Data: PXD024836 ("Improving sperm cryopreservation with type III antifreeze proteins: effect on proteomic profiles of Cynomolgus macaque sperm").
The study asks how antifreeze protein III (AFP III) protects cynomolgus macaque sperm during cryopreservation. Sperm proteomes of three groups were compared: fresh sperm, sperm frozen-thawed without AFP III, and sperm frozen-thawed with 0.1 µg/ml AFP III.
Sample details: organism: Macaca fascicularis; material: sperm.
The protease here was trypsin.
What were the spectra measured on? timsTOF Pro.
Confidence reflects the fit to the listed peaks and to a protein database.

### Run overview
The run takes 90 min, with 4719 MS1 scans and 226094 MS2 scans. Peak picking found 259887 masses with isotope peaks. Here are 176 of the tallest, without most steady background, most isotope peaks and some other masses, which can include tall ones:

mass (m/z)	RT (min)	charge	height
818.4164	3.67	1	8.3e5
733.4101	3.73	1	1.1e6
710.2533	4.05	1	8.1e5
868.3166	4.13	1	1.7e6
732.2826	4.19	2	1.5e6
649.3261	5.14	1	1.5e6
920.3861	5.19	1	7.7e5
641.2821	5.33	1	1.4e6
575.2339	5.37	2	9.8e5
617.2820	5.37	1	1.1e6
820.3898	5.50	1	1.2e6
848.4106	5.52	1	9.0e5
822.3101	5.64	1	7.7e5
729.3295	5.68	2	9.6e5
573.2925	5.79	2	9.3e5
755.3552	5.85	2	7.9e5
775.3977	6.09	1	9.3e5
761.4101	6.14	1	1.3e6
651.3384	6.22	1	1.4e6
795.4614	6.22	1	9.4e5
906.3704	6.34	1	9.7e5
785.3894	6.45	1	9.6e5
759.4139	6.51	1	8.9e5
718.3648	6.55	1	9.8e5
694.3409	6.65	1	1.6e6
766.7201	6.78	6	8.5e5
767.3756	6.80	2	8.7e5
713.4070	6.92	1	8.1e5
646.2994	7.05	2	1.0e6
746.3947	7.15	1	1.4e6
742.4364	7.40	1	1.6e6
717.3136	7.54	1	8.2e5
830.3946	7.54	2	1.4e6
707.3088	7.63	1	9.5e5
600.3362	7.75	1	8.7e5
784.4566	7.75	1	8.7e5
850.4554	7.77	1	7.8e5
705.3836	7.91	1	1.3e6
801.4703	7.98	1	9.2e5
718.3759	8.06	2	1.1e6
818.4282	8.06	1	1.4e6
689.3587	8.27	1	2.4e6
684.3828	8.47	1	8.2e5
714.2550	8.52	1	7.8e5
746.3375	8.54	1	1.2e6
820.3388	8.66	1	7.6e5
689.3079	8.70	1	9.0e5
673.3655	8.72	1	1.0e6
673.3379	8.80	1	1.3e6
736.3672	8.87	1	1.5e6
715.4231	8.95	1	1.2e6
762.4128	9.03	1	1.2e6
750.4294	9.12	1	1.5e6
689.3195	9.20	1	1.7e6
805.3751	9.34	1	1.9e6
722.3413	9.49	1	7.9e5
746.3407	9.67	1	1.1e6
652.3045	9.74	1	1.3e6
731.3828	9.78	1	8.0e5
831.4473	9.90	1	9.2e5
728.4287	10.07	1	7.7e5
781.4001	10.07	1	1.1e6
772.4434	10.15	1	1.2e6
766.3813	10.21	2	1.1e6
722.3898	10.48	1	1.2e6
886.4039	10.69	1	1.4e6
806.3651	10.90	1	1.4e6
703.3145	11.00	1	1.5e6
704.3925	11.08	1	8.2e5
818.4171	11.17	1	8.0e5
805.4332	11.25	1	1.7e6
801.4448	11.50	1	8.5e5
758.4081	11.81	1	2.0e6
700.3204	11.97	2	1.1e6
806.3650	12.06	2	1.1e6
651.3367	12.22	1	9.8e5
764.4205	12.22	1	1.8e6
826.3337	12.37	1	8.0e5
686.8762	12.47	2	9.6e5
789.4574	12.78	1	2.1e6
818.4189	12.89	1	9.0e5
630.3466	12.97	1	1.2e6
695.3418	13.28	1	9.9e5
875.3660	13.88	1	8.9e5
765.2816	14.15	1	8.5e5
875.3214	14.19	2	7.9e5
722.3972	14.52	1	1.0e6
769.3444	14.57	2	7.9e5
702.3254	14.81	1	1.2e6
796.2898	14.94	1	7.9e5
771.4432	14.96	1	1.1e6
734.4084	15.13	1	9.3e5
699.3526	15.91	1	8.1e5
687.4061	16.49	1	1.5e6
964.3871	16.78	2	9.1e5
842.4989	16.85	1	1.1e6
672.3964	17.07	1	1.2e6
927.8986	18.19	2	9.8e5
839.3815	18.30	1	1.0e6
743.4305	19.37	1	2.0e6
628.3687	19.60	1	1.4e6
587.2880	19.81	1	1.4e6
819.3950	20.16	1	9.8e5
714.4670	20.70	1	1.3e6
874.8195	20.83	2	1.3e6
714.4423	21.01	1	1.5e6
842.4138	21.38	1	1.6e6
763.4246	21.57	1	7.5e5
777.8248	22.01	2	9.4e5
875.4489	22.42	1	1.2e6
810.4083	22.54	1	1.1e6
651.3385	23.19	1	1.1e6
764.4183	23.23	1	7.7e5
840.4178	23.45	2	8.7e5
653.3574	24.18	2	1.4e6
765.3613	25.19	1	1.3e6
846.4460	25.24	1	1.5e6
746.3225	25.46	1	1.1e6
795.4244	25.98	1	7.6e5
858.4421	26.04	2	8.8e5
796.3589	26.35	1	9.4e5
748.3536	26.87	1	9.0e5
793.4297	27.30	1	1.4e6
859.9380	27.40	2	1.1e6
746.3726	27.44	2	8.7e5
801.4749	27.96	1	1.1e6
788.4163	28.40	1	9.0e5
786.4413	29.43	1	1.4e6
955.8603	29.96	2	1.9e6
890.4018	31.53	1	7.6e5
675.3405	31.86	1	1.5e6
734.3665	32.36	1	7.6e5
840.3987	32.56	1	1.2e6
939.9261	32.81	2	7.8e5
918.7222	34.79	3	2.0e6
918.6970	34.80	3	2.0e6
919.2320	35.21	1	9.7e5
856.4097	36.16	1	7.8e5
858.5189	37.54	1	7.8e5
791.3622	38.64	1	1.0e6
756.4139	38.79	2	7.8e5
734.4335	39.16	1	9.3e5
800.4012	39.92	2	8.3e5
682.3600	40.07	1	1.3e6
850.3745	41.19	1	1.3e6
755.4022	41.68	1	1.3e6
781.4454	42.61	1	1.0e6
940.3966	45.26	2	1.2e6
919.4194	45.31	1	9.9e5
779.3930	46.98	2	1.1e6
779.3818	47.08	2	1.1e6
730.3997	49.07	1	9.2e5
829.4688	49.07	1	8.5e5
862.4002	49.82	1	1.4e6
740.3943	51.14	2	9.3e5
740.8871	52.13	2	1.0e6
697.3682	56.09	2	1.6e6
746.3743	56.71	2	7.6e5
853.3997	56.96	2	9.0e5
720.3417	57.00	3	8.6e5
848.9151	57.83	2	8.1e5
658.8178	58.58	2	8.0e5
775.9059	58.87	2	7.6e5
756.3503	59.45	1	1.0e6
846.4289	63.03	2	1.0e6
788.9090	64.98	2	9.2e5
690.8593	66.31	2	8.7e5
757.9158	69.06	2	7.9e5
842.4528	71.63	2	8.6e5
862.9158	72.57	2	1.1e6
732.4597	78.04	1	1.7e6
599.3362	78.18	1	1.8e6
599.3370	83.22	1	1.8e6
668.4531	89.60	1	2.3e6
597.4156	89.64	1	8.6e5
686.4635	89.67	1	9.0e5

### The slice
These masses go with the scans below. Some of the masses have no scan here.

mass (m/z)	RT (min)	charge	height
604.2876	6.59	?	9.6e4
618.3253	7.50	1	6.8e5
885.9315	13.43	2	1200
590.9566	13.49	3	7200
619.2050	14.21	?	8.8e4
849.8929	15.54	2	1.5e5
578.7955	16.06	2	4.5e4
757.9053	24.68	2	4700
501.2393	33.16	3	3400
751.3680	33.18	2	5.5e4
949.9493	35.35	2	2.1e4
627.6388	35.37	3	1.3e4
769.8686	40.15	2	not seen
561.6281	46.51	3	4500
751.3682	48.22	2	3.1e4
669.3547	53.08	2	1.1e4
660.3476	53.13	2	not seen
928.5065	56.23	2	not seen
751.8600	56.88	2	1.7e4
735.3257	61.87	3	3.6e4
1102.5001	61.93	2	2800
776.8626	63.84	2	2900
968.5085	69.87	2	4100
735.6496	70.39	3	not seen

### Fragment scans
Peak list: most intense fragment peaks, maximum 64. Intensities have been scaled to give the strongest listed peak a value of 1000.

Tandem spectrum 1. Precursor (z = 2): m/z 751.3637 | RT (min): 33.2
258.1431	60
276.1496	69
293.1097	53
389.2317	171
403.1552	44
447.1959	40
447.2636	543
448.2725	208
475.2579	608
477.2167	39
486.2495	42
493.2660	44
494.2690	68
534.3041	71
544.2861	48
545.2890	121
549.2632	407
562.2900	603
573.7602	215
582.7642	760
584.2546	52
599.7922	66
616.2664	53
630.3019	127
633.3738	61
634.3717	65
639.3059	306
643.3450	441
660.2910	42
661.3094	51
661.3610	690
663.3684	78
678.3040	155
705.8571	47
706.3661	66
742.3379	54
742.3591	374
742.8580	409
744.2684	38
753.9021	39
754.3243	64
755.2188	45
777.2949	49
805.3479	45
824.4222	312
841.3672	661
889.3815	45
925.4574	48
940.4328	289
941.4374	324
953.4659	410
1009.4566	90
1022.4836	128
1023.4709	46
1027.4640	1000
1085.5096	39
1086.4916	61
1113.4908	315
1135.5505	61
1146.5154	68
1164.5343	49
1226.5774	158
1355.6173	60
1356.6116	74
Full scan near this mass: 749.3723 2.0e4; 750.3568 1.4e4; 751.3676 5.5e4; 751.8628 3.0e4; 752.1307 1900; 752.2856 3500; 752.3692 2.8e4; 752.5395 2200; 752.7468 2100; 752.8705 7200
Proposed sequence: E(-h2o)ILHSVYEC(cam)IEK
Estimated probability: 85%
Peaks accounted for: 258.1431: y2-18, 276.1496: y2, 293.1097: int(YE), 389.2317: y3, 447.2636: a4, 475.2579: b4, 544.2861: b5-18, 549.2632: y4, 562.2900: b5, 573.7602: y9-18^2, 582.7642: y9^2, 630.3019: y10-18^2, 639.3059: y10^2, 643.3450: b6-18, 660.2910: y5-18, 661.3610: b6, 678.3040: y5, 742.3591: precursor-18^2, 742.8580: precursor-17^2, 824.4222: b7, 841.3672: y6, 940.4328: y7, 941.4374: y7 iso1, 953.4659: b8, 1009.4566: y8-18, 1027.4640: y8, 1113.4908: b9, 1146.5154: y9-18, 1164.5343: y9, 1226.5774: b10, 1355.6173: b11, 1356.6116: b11 iso1

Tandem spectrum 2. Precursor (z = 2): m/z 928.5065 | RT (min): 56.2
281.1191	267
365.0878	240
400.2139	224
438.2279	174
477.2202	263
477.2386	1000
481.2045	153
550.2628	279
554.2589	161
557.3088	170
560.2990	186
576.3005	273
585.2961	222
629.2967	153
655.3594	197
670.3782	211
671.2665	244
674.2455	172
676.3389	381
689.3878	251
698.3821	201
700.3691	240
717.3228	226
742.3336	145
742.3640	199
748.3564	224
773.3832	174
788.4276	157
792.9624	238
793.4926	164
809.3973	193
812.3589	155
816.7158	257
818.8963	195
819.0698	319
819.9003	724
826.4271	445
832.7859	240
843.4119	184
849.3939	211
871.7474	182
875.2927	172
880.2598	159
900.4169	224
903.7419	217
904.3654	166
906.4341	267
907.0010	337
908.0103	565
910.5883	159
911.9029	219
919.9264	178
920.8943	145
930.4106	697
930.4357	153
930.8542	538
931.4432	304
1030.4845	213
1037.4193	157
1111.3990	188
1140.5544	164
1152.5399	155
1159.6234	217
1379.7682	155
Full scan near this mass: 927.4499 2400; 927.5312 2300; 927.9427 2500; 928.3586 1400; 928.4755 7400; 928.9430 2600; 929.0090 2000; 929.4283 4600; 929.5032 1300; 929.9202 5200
Proposed sequence: (carb)-LDKGQIQEIVLVGGSTR
Estimated probability: 55%
Other candidates: LDK(carb)GQIQEIVLVGGSTR (15%)
Fragments explained for the first candidate: 400.2139: b3, 477.2386: y5, 576.3005: y6, 585.2961: b5, 670.3782: a6, 689.3878: y7, 698.3821: b6, 792.9624: y15^2, 809.3973: b7-17, 826.4271: b7, 1379.7682: b12

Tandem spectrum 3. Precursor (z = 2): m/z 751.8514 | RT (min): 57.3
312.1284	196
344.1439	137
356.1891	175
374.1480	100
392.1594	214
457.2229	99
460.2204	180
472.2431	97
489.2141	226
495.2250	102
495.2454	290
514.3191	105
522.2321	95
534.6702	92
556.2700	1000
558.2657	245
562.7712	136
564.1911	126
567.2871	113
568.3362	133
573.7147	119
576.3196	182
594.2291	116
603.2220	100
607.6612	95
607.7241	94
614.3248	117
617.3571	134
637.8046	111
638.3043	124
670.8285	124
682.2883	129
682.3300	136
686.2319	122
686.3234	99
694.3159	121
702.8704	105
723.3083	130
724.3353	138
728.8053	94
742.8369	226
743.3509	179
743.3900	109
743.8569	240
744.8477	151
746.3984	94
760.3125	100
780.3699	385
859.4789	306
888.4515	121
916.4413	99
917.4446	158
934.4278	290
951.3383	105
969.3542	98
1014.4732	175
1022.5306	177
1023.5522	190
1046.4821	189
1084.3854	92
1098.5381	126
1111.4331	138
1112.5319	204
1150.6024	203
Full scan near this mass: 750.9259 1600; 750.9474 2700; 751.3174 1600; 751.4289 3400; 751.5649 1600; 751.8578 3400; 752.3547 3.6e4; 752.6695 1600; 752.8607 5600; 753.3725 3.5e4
Proposed sequence: MPYPPHPPC(cam)PPGR
Estimated probability: 99%
Peaks accounted for: 374.1480: b3-18, 392.1594: b3, 489.2141: b4, 556.2700: y10^2, 637.8046: y11^2, 638.3043: y11^2 iso1, 686.3234: y12^2, 723.3083: b6, 742.8369: precursor-18^2, 743.3509: precursor-17^2, 743.8569: precursor-17^2 iso1, 780.3699: y7, 917.4446: b8, 1014.4732: y9

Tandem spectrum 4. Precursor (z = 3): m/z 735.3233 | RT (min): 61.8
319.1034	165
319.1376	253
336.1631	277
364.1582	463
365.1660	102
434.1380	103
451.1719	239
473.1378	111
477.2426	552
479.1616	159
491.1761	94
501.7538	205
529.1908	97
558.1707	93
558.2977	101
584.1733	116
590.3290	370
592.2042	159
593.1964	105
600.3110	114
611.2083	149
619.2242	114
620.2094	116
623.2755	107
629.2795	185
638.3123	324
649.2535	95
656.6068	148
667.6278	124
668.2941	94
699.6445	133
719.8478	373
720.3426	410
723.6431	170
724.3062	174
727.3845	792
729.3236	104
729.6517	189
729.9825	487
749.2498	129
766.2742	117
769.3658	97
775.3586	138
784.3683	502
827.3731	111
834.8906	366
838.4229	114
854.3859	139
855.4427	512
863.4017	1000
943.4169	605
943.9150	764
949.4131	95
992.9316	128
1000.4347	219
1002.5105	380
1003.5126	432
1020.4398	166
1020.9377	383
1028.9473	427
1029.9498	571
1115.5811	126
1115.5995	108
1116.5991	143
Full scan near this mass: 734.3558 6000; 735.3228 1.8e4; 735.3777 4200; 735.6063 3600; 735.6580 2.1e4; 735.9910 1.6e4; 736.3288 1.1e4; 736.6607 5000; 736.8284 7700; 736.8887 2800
Proposed sequence: FGNC(cam)GTEYC(cam)LFQHILC(cam)GK
Estimated probability: 99%
Peaks accounted for: 319.1034: int(C(cam)GT), 319.1376: b3, 364.1582: y3, 451.1719: a4, 477.2426: y4, 479.1616: b4, 501.7538: y8^2, 558.2977: y9^2, 590.3290: y5, 619.2242: b6-18, 620.2094: b6-17, 629.2795: y15^3, 638.3123: y10^2, 719.8478: y11^2, 727.3845: y6, 729.3236: precursor-18^3, 729.6517: precursor-17^3, 729.9825: precursor-17^3 iso1, 749.2498: b7-17, 766.2742: b7, 775.3586: y12-18^2, 784.3683: y12^2, 834.8906: y13^2, 838.4229: y7-17, 854.3859: y14-18^2, 855.4427: y7, 863.4017: y14^2, 943.4169: y15^2, 943.9150: y15^2 iso1, 1000.4347: y16^2, 1002.5105: y8, 1003.5126: y8 iso1, 1028.9473: y17^2, 1115.5995: y9, 1116.5991: y9 iso1

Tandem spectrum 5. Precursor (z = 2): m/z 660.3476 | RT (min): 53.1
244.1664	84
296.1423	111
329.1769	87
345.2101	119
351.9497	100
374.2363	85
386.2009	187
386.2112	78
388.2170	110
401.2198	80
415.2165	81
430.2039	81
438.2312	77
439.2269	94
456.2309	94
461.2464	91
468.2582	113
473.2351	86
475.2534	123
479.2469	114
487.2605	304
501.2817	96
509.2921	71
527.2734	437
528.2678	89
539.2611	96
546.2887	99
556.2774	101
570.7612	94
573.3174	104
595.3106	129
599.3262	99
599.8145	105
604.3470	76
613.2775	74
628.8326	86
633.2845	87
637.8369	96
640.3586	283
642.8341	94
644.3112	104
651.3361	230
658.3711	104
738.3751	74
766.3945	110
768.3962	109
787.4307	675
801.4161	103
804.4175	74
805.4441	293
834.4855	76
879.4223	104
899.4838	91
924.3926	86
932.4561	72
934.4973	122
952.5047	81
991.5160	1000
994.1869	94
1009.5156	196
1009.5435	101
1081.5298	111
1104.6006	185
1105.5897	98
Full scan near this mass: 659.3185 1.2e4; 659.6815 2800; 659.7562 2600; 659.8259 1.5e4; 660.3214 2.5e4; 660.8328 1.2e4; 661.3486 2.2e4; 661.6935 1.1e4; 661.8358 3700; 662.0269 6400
Proposed sequence: no reliable match

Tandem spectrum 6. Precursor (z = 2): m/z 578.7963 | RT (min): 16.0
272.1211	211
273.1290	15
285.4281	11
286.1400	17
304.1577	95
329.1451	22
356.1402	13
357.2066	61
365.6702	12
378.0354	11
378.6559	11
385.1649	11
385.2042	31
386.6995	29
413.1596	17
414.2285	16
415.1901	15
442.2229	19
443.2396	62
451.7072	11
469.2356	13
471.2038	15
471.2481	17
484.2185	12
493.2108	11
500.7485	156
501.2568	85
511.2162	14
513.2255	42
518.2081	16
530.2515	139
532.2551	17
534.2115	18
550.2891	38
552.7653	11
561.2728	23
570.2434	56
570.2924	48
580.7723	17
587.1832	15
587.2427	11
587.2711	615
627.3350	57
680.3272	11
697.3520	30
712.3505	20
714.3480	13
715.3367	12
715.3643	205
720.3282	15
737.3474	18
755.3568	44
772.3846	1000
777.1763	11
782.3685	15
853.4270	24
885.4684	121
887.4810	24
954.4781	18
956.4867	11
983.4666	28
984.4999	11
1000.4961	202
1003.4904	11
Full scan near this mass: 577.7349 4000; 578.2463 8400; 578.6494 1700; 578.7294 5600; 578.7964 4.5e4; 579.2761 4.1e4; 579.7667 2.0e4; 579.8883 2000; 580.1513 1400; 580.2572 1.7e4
Proposed sequence: GVDIGKGPEER
Estimated probability: 99%
Peaks accounted for: 272.1211: b3, 304.1577: y2, 356.1402: int(PEE), 357.2066: a4, 385.2042: b4, 386.6995: y7^2, 413.1596: int(GPEE), 414.2285: a5, 415.1901: y3-18, 442.2229: b5, 443.2396: y8^2, 500.7485: y9^2, 513.2255: y4-17, 530.2515: y4, 550.2891: y10^2, 570.2434: y5-17, 587.2711: y5, 627.3350: b7, 697.3520: y6-18, 715.3643: y6, 755.3568: y7-17, 772.3846: y7, 853.4270: b9, 885.4684: y8, 983.4666: y9-17, 1000.4961: y9

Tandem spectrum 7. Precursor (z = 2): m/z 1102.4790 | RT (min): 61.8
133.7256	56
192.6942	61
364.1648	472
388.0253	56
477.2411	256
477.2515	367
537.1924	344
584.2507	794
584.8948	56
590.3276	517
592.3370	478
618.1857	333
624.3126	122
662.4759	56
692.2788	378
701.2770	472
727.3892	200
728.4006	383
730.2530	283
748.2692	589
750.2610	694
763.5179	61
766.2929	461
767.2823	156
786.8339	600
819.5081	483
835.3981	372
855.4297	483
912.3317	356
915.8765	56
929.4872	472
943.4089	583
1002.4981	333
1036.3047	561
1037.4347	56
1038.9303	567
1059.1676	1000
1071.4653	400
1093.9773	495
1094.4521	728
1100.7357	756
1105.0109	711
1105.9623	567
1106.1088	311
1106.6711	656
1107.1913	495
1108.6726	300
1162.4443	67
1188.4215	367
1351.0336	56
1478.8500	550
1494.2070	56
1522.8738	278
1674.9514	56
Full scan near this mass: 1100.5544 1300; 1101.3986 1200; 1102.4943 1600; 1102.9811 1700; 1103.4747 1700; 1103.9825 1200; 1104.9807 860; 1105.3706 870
Same neutral mass as scan 4, at another charge and at about the same time. Shared peaks include scan 4's y3, y4, y5, y6 and y15^2.
Proposed sequence: FGNC(cam)GTEYC(cam)LFQHILC(cam)GK
Estimated probability: 90%
Peaks accounted for: 364.1648: y3, 477.2515: y4, 590.3276: y5, 727.3892: y6, 748.2692: b7-18, 766.2929: b7, 912.3317: b8-17, 943.4089: y15^2, 1093.9773: precursor-17^2

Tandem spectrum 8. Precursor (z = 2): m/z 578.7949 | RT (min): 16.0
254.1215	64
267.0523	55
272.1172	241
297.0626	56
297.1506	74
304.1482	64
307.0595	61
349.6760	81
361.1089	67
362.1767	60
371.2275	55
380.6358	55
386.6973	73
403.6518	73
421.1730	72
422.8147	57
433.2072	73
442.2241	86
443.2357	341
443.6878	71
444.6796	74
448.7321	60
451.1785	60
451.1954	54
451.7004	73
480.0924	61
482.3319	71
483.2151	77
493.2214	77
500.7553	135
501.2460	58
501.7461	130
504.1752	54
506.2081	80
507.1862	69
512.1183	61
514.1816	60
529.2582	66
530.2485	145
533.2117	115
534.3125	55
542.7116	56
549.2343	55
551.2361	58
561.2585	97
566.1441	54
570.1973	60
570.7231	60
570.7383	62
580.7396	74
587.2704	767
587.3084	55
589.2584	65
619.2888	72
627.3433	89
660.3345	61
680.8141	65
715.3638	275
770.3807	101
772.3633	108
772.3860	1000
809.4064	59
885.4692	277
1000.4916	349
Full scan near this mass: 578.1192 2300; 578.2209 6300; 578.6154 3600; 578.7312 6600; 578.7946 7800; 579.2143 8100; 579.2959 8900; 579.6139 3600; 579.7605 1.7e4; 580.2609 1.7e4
The same precursor as scan 6 and at about the same time. Recurring here: that scan's y5, y6, y7, y7^2, y8, y8^2, y9 and y9^2.
Proposed sequence: GVDIGKGPEER
Estimated probability: 99%
Peaks accounted for: 272.1172: b3, 349.6760: y6-17^2, 386.6973: y7^2, 442.2241: b5, 443.2357: y8^2, 500.7553: y9^2, 530.2485: y4, 587.2704: y5, 627.3433: b7, 715.3638: y6, 772.3860: y7, 885.4692: y8, 1000.4916: y9

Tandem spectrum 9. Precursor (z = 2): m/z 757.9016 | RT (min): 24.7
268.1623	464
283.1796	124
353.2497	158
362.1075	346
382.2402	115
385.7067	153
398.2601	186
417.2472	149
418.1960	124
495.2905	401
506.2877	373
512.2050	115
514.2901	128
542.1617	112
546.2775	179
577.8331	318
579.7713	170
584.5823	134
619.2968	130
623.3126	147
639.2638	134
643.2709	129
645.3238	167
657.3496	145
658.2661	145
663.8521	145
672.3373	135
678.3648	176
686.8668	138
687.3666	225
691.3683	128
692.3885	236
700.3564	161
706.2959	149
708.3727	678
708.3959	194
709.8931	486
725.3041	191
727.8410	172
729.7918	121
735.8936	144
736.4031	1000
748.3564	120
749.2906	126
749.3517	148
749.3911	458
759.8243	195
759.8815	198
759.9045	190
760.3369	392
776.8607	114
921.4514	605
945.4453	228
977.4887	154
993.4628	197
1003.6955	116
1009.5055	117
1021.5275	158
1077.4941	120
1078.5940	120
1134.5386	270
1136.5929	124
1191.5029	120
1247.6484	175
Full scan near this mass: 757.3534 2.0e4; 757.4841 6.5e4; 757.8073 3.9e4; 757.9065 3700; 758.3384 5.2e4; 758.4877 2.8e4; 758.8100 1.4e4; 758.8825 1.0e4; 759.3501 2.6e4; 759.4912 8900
Proposed sequence: VPAINVNDSVTKSK(carb)
Estimated probability: 50%
Other candidates: VPAINVNDSVTK(carb)SK (40%)
Fragments explained for the first candidate: 268.1623: b3, 495.2905: b5, 506.2877: y4, 691.3683: b7-17, 692.3885: y6, 708.3727: y13^2, 708.3959: b7, 749.3911: precursor-17^2, 921.4514: y8, 1247.6484: y11

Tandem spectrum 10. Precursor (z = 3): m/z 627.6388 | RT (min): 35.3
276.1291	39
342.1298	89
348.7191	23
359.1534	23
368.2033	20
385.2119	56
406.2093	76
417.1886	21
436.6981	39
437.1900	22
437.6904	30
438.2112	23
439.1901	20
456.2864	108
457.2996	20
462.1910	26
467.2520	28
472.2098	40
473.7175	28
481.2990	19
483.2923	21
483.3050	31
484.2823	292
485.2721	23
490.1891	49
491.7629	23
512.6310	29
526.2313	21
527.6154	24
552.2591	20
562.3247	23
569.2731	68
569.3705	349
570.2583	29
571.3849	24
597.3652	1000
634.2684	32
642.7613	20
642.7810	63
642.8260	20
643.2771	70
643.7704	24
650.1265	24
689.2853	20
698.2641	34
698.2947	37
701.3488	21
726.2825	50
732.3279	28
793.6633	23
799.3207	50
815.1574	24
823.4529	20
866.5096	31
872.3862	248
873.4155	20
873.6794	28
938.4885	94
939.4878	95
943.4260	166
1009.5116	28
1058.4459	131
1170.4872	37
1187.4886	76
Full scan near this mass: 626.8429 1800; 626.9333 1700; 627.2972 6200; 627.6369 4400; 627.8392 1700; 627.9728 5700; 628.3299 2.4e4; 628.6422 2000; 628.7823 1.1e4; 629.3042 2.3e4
Proposed sequence: IRDVLPEDAGT(-h2o)YYC(cam)VK
Estimated probability: 85%
Peaks accounted for: 385.2119: b3, 406.2093: y3, 436.6981: y7^2, 456.2864: a4, 467.2520: b4-17, 472.2098: y8^2, 484.2823: b4, 569.2731: y4, 569.3705: a5, 597.3652: b5, 634.2684: y11-17^2, 642.7810: y11^2, 643.2771: y11^2 iso1, 732.3279: y5, 823.4529: b7, 872.3862: y7, 938.4885: b8, 939.4878: b8 iso1, 943.4260: y8, 1009.5116: b9, 1058.4459: y9, 1170.4872: y10-17, 1187.4886: y10

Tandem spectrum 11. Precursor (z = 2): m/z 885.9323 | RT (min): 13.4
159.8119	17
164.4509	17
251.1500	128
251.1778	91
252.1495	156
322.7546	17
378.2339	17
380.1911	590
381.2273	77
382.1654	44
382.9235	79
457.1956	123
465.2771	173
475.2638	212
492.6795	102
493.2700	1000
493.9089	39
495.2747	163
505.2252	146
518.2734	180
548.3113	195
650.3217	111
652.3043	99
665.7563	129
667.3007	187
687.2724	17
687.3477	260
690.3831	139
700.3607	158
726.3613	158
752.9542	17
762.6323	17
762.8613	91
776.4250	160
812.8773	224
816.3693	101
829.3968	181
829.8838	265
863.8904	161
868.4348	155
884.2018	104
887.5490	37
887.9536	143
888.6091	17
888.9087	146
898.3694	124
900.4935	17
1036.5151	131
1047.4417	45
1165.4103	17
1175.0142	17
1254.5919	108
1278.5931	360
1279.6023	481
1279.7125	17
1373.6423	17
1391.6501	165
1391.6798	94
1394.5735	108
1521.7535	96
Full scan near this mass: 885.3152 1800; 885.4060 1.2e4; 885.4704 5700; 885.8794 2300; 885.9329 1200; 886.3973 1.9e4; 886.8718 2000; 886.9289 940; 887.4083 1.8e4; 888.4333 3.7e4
Proposed sequence: LHELPVSC(cam)VSMHPHK
Estimated probability: 99%
Peaks accounted for: 251.1500: b2, 380.1911: b3, 381.2273: y3, 465.2771: a4, 475.2638: b4-18, 493.2700: b4, 518.2734: y4, 687.3477: y12-18^2, 776.4250: b7, 812.8773: b14^2, 829.3968: y14^2, 1278.5931: y11, 1279.6023: y11 iso1, 1391.6798: y12

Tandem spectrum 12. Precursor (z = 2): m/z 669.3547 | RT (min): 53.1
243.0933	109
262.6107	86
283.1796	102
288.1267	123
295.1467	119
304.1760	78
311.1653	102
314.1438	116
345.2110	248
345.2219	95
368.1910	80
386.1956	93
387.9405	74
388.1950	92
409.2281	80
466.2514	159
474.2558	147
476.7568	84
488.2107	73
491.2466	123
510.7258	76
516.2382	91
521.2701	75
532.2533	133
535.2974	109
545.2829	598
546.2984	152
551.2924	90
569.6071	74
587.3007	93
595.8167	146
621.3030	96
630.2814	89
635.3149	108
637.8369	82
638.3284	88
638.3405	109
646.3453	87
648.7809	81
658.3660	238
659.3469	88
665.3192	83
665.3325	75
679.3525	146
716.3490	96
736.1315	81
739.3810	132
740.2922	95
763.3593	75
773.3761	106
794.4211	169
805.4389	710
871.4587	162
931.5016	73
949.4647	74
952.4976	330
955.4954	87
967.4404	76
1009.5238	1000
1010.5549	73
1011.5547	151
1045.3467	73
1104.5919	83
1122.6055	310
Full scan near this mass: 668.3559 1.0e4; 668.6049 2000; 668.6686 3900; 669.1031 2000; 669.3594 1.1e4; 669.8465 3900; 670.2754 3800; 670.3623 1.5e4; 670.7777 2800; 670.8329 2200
Proposed sequence: NTLGFFIAETPK
Estimated probability: 99%
Peaks accounted for: 311.1653: b3-18, 345.2110: y3, 368.1910: b4-18, 386.1956: b4, 474.2558: y4, 476.7568: y8^2, 516.2382: b5-17, 545.2829: y5, 658.3660: y6, 805.4389: y7, 952.4976: y8, 1009.5238: y9, 1104.5919: y10-18, 1122.6055: y10

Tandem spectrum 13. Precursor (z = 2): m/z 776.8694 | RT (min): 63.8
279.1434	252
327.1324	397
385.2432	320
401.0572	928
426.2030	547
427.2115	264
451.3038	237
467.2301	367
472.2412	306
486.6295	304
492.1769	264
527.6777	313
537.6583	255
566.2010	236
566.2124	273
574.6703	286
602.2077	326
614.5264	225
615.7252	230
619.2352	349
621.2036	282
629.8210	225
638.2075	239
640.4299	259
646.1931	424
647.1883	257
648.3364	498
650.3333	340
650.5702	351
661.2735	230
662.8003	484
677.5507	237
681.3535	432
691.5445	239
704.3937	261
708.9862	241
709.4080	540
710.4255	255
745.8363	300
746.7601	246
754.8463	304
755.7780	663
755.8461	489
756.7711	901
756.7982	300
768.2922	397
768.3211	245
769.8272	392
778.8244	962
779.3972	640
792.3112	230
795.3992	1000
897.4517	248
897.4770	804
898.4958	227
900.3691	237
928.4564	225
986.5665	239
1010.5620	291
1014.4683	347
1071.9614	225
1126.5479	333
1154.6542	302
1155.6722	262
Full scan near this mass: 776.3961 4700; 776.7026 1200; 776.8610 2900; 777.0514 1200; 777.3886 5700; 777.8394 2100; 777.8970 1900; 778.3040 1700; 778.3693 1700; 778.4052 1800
Proposed sequence: YYVLSMFPYPSGK picked at isotope +1
Estimated probability: 55%
Peaks accounted for: 327.1324: b2, 426.2030: b3, 648.3364: y6, 795.3992: y7, 1126.5479: y10

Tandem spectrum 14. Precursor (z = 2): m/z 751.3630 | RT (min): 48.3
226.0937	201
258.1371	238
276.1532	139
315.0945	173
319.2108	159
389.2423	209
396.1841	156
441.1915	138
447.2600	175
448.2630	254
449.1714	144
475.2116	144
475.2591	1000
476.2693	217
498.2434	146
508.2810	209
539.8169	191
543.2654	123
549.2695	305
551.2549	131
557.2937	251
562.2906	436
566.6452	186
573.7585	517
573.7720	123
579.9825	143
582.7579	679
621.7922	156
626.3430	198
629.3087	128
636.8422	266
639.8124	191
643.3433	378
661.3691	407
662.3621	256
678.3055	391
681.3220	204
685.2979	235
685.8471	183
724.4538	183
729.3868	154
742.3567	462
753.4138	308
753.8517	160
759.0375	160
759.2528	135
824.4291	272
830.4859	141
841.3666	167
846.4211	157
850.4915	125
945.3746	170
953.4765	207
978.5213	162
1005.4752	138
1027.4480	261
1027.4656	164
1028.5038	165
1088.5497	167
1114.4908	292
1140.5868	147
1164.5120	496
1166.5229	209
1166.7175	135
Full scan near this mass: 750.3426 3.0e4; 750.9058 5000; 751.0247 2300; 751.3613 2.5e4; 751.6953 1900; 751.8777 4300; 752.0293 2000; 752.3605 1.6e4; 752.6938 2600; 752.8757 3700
The same precursor as scan 1, but 15 min later. A modification may sit on another residue here, which would move the fragments between the two sites. Recurring here: scan 1's y2, y3, y4, y5, y6, y8, y9 and y9^2.
Proposed sequence: (pyro)-EILHSVYEC(cam)IEK
Estimated probability: 70%
Peaks accounted for: 276.1532: y2, 389.2423: y3, 475.2591: b4, 549.2695: y4, 562.2906: b5, 573.7720: y9-18^2, 582.7579: y9^2, 643.3433: b6-18, 661.3691: b6, 678.3055: y5, 742.3567: precursor-18^2, 824.4291: b7, 841.3666: y6, 953.4765: b8, 1027.4656: y8, 1164.5120: y9

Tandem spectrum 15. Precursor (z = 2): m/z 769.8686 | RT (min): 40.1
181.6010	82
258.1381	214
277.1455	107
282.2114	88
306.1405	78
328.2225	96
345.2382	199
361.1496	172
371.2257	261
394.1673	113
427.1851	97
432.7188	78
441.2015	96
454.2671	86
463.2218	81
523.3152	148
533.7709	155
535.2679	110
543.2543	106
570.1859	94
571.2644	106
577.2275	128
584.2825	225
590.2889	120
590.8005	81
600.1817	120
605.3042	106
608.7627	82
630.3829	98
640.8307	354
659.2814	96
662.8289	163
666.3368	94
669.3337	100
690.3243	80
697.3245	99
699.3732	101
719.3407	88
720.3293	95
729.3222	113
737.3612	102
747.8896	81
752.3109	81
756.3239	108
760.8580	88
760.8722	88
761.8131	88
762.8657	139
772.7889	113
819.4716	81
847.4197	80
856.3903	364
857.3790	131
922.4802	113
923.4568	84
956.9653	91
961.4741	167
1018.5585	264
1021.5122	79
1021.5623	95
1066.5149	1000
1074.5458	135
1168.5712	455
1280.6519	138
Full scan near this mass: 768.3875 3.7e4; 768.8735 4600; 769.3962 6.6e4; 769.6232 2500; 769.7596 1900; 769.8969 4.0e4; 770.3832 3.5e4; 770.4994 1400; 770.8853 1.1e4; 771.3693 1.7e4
Proposed sequence: C(cam)SLC(cam)PQYSVAVVR
Estimated probability: 30%
Peaks accounted for: 361.1496: b3, 630.3829: y6, 760.8722: precursor-18^2, 1018.5585: y9

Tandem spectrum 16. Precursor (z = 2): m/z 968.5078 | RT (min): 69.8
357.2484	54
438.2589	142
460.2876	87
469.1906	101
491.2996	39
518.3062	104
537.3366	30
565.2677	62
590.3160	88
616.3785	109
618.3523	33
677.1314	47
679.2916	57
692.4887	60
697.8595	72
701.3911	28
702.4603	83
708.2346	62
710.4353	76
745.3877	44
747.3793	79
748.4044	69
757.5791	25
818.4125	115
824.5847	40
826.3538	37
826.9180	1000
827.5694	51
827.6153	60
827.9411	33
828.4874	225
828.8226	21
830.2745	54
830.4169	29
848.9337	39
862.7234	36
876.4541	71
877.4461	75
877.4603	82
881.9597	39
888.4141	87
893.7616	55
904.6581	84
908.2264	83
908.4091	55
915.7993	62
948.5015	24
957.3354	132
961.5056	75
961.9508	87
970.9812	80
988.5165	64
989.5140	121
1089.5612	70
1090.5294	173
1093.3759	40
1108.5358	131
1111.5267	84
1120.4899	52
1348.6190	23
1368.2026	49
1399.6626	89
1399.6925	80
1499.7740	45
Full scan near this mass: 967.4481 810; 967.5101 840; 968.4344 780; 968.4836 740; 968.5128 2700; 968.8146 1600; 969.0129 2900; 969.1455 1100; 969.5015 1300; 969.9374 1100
Proposed sequence: LAVPGVYFTC(cam)PLTGATLR
Estimated probability: 90%
Peaks accounted for: 460.2876: y4, 537.3366: b6, 618.3523: y6, 818.4125: y15-17^2, 826.9180: y15^2, 828.4874: y8, 876.4541: y16^2, 948.5015: b9, 988.5165: y9, 1089.5612: y10, 1090.5294: b10-18, 1108.5358: b10, 1399.6925: y12

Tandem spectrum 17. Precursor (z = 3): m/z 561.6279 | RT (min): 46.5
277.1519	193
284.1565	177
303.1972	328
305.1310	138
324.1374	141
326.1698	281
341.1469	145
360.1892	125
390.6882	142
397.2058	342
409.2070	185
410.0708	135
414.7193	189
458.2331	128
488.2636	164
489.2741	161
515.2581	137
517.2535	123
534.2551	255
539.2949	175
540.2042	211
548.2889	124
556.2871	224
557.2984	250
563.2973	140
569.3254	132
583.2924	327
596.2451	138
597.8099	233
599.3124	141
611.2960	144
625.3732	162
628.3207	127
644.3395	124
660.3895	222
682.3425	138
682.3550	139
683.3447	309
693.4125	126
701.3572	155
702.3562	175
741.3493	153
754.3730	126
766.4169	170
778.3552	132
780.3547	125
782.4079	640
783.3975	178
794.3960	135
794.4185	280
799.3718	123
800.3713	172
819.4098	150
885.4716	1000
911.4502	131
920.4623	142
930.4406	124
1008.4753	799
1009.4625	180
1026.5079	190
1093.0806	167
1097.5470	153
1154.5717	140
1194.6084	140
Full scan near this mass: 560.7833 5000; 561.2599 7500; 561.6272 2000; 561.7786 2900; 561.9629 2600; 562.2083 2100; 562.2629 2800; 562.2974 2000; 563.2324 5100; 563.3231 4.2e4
Proposed sequence: no peptide assigned

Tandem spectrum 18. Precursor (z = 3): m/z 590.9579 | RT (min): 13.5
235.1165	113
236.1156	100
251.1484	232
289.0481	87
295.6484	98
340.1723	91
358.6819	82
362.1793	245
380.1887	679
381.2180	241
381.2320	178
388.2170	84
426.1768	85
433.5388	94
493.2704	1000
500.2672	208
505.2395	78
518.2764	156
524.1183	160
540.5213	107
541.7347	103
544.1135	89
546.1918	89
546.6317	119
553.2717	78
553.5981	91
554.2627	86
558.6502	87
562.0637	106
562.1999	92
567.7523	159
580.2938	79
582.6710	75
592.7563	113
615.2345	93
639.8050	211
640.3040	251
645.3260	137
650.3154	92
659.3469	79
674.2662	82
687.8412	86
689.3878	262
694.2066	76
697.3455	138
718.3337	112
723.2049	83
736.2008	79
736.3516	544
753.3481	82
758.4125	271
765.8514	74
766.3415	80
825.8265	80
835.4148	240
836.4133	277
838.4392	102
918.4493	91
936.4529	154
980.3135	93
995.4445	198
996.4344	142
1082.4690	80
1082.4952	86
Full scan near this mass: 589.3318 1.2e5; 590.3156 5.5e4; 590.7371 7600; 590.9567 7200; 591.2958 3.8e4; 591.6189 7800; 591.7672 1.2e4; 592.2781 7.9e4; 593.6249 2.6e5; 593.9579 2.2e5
The same neutral mass as scan 11, in a different charge state and at about the same time. The peaks in common include scan 11's b2, b3, b4, y3 and y4.
Proposed sequence: LHELPVSC(cam)VSMHPHK
Estimated probability: 99%
Peaks accounted for: 235.1165: int(HP), 251.1484: b2, 362.1793: b3-18, 380.1887: b3, 381.2180: y3, 493.2704: b4, 500.2672: y4-18, 518.2764: y4, 541.7347: y9^2, 639.8050: y11^2, 640.3040: y11^2 iso1, 687.8412: y12-17^2, 689.3878: b6, 718.3337: y6-18, 736.3516: y6, 758.4125: b7-18, 835.4148: y7, 918.4493: b8-18, 936.4529: b8, 995.4445: y8, 1082.4952: y9

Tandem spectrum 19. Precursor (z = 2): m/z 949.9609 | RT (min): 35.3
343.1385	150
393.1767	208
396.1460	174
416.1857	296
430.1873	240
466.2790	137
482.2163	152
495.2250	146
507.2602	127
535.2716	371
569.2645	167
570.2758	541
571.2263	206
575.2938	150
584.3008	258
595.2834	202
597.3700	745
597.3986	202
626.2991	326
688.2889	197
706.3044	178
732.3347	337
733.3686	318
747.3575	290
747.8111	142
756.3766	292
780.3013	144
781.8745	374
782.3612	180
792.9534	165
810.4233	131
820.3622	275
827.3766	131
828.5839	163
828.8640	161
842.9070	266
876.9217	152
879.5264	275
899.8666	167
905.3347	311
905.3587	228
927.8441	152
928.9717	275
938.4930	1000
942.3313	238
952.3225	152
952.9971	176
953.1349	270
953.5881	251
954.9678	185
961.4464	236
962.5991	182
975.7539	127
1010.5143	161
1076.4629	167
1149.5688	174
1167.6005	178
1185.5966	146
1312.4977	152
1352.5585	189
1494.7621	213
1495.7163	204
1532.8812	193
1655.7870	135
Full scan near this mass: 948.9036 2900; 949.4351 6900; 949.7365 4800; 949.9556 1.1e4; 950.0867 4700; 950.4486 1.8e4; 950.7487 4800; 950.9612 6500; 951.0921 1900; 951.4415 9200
Compared with scan 10, this peptide measures about 18.01 Da heavier. Recurring here: scan 10's b5, b8, y4 and y5. Shifted by that mass: scan 10's y8 to 961.4464, y9 to 1076.4629.
Proposed sequence: IRDVLPEDAGTYYC(cam)VK
Estimated probability: 99%
Peaks accounted for: 393.1767: int(AGTY), 466.2790: b4-18, 569.2645: y4, 575.2938: b11-18^2, 584.3008: b11^2, 597.3700: b5, 732.3347: y5, 747.3575: b13^2, 827.3766: b14^2, 876.9217: b15^2, 938.4930: b8, 961.4464: y8, 1076.4629: y9, 1149.5688: b11-18, 1167.6005: b11

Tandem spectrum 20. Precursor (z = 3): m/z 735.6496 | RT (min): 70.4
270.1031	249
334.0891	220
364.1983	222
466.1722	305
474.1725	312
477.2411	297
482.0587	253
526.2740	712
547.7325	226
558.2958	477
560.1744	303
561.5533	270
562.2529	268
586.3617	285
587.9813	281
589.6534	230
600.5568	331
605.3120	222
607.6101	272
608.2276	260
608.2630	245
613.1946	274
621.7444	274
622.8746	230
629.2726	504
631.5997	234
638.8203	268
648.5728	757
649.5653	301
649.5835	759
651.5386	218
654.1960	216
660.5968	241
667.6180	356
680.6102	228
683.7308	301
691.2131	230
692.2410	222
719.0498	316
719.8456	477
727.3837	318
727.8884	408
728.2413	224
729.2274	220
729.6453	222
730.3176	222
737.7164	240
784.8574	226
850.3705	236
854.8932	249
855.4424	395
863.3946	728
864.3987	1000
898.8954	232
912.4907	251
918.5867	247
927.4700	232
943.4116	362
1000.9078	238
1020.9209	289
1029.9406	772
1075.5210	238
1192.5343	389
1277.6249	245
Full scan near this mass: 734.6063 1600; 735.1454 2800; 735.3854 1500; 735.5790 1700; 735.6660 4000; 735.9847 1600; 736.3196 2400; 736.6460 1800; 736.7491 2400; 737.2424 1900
Compared with scan 4, this peptide measures about 0.98 Da heavier. Recurring here: that scan's y4, y6, y7, y9^2, y11^2, y14^2 and y15^2. Shifted by that mass, divided by the ion's charge: scan 4's y16^2 to 1000.9078.
Proposed sequence: FGN(deam)C(cam)GTEYC(cam)LFQHILC(cam)GK
Estimated probability: 75%
Other candidates: FGNC(cam)GTEYC(cam)LFQHILC(cam)GK picked at isotope +1 (10%)
Fragments explained for the first candidate: 364.1983: y6^2, 477.2411: y4, 526.2740: int(LFQH), 558.2958: y9^2, 667.6180: y16^3, 719.8456: y11^2, 727.3837: y6, 729.6453: precursor-18^3, 854.8932: y14-17^2, 855.4424: y7, 863.3946: y14^2, 943.4116: y15^2, 1000.9078: y16^2, 1020.9209: b17-18^2, 1029.9406: b17^2

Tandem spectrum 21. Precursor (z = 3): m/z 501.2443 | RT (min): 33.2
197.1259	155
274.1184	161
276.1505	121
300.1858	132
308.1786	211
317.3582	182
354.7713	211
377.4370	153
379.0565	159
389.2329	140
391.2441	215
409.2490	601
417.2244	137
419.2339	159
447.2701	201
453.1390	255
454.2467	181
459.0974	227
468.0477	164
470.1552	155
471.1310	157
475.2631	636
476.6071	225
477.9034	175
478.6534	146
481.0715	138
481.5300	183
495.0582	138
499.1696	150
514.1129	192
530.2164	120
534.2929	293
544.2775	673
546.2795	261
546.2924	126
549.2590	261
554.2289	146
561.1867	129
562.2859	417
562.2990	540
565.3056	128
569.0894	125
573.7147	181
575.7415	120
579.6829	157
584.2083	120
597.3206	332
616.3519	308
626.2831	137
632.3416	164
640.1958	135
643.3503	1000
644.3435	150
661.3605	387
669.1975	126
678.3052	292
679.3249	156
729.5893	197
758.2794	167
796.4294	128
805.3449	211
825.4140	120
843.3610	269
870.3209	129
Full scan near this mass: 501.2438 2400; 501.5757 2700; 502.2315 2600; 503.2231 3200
The same neutral mass as scan 1, at another charge and at about the same time. A modification may sit on another residue here, which would move the fragments between the two sites. Shared peaks include scan 1's b4, b5, b6, y2, y3, y4 and y5.
Proposed sequence: (pyro)-EILHSVYEC(cam)IEK
Estimated probability: 75%
Peaks accounted for: 197.1259: a2, 276.1505: y2, 389.2329: y3, 447.2701: a4, 453.1390: int(YEC(cam)), 475.2631: b4, 544.2775: b5-18, 549.2590: y4, 562.2990: b5, 643.3503: b6-18, 661.3605: b6, 678.3052: y5

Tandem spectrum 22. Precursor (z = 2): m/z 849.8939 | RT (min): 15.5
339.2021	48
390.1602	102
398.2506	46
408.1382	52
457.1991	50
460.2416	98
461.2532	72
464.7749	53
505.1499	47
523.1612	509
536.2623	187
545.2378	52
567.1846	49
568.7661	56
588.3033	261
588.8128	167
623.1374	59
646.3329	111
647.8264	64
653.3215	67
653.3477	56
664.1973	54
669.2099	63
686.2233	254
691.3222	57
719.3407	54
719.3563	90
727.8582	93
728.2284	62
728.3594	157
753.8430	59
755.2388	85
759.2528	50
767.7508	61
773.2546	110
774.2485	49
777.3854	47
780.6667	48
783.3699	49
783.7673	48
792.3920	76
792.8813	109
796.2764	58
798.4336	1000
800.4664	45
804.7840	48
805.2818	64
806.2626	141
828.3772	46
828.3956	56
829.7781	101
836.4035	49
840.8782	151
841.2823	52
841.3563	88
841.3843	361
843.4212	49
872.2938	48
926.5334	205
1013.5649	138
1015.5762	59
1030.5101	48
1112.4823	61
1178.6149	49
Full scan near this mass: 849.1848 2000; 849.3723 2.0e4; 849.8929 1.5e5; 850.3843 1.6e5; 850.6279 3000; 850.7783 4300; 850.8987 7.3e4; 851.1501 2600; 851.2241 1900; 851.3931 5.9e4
Proposed sequence: DEYDYSKPIQGQQK
Estimated probability: 99%
Peaks accounted for: 339.2021: int(PIQ), 408.1382: b3, 460.2416: y4, 505.1499: b4-18, 523.1612: b4, 588.3033: y5, 588.8128: y10^2, 646.3329: y11^2, 686.2233: b5, 719.3563: y12-17^2, 727.8582: y12^2, 728.3594: y12^2 iso1, 755.2388: b6-18, 773.2546: b6, 783.3699: y13-18^2, 798.4336: y7, 840.8782: precursor-18^2, 841.3843: precursor-17^2, 926.5334: y8, 1013.5649: y9

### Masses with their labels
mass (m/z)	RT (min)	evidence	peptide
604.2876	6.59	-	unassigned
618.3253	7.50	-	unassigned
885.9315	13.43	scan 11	LHELPVSC(cam)VSMHPHK
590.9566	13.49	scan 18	LHELPVSC(cam)VSMHPHK
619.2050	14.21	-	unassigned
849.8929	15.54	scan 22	DEYDYSKPIQGQQK
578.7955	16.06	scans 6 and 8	GVDIGKGPEER
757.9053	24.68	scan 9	VPAINVNDSVTKSK(carb) (site uncertain)
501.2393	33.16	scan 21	(pyro)-EILHSVYEC(cam)IEK (uncertain)
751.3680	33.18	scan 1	E(-h2o)ILHSVYEC(cam)IEK
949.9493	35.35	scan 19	IRDVLPEDAGTYYC(cam)VK
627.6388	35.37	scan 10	IRDVLPEDAGT(-h2o)YYC(cam)VK
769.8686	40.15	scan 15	C(cam)SLC(cam)PQYSVAVVR (only a guess)
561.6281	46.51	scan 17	unassigned
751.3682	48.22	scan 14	(pyro)-EILHSVYEC(cam)IEK (uncertain)
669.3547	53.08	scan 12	NTLGFFIAETPK
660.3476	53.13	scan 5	unassigned
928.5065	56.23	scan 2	(carb)-LDKGQIQEIVLVGGSTR (uncertain)
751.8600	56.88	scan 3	MPYPPHPPC(cam)PPGR
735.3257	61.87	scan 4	FGNC(cam)GTEYC(cam)LFQHILC(cam)GK
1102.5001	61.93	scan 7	FGNC(cam)GTEYC(cam)LFQHILC(cam)GK
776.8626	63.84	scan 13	YYVLSMFPYPSGK picked at isotope +1 (uncertain)
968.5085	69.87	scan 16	LAVPGVYFTC(cam)PLTGATLR
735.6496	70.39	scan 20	FGN(deam)C(cam)GTEYC(cam)LFQHILC(cam)GK (uncertain)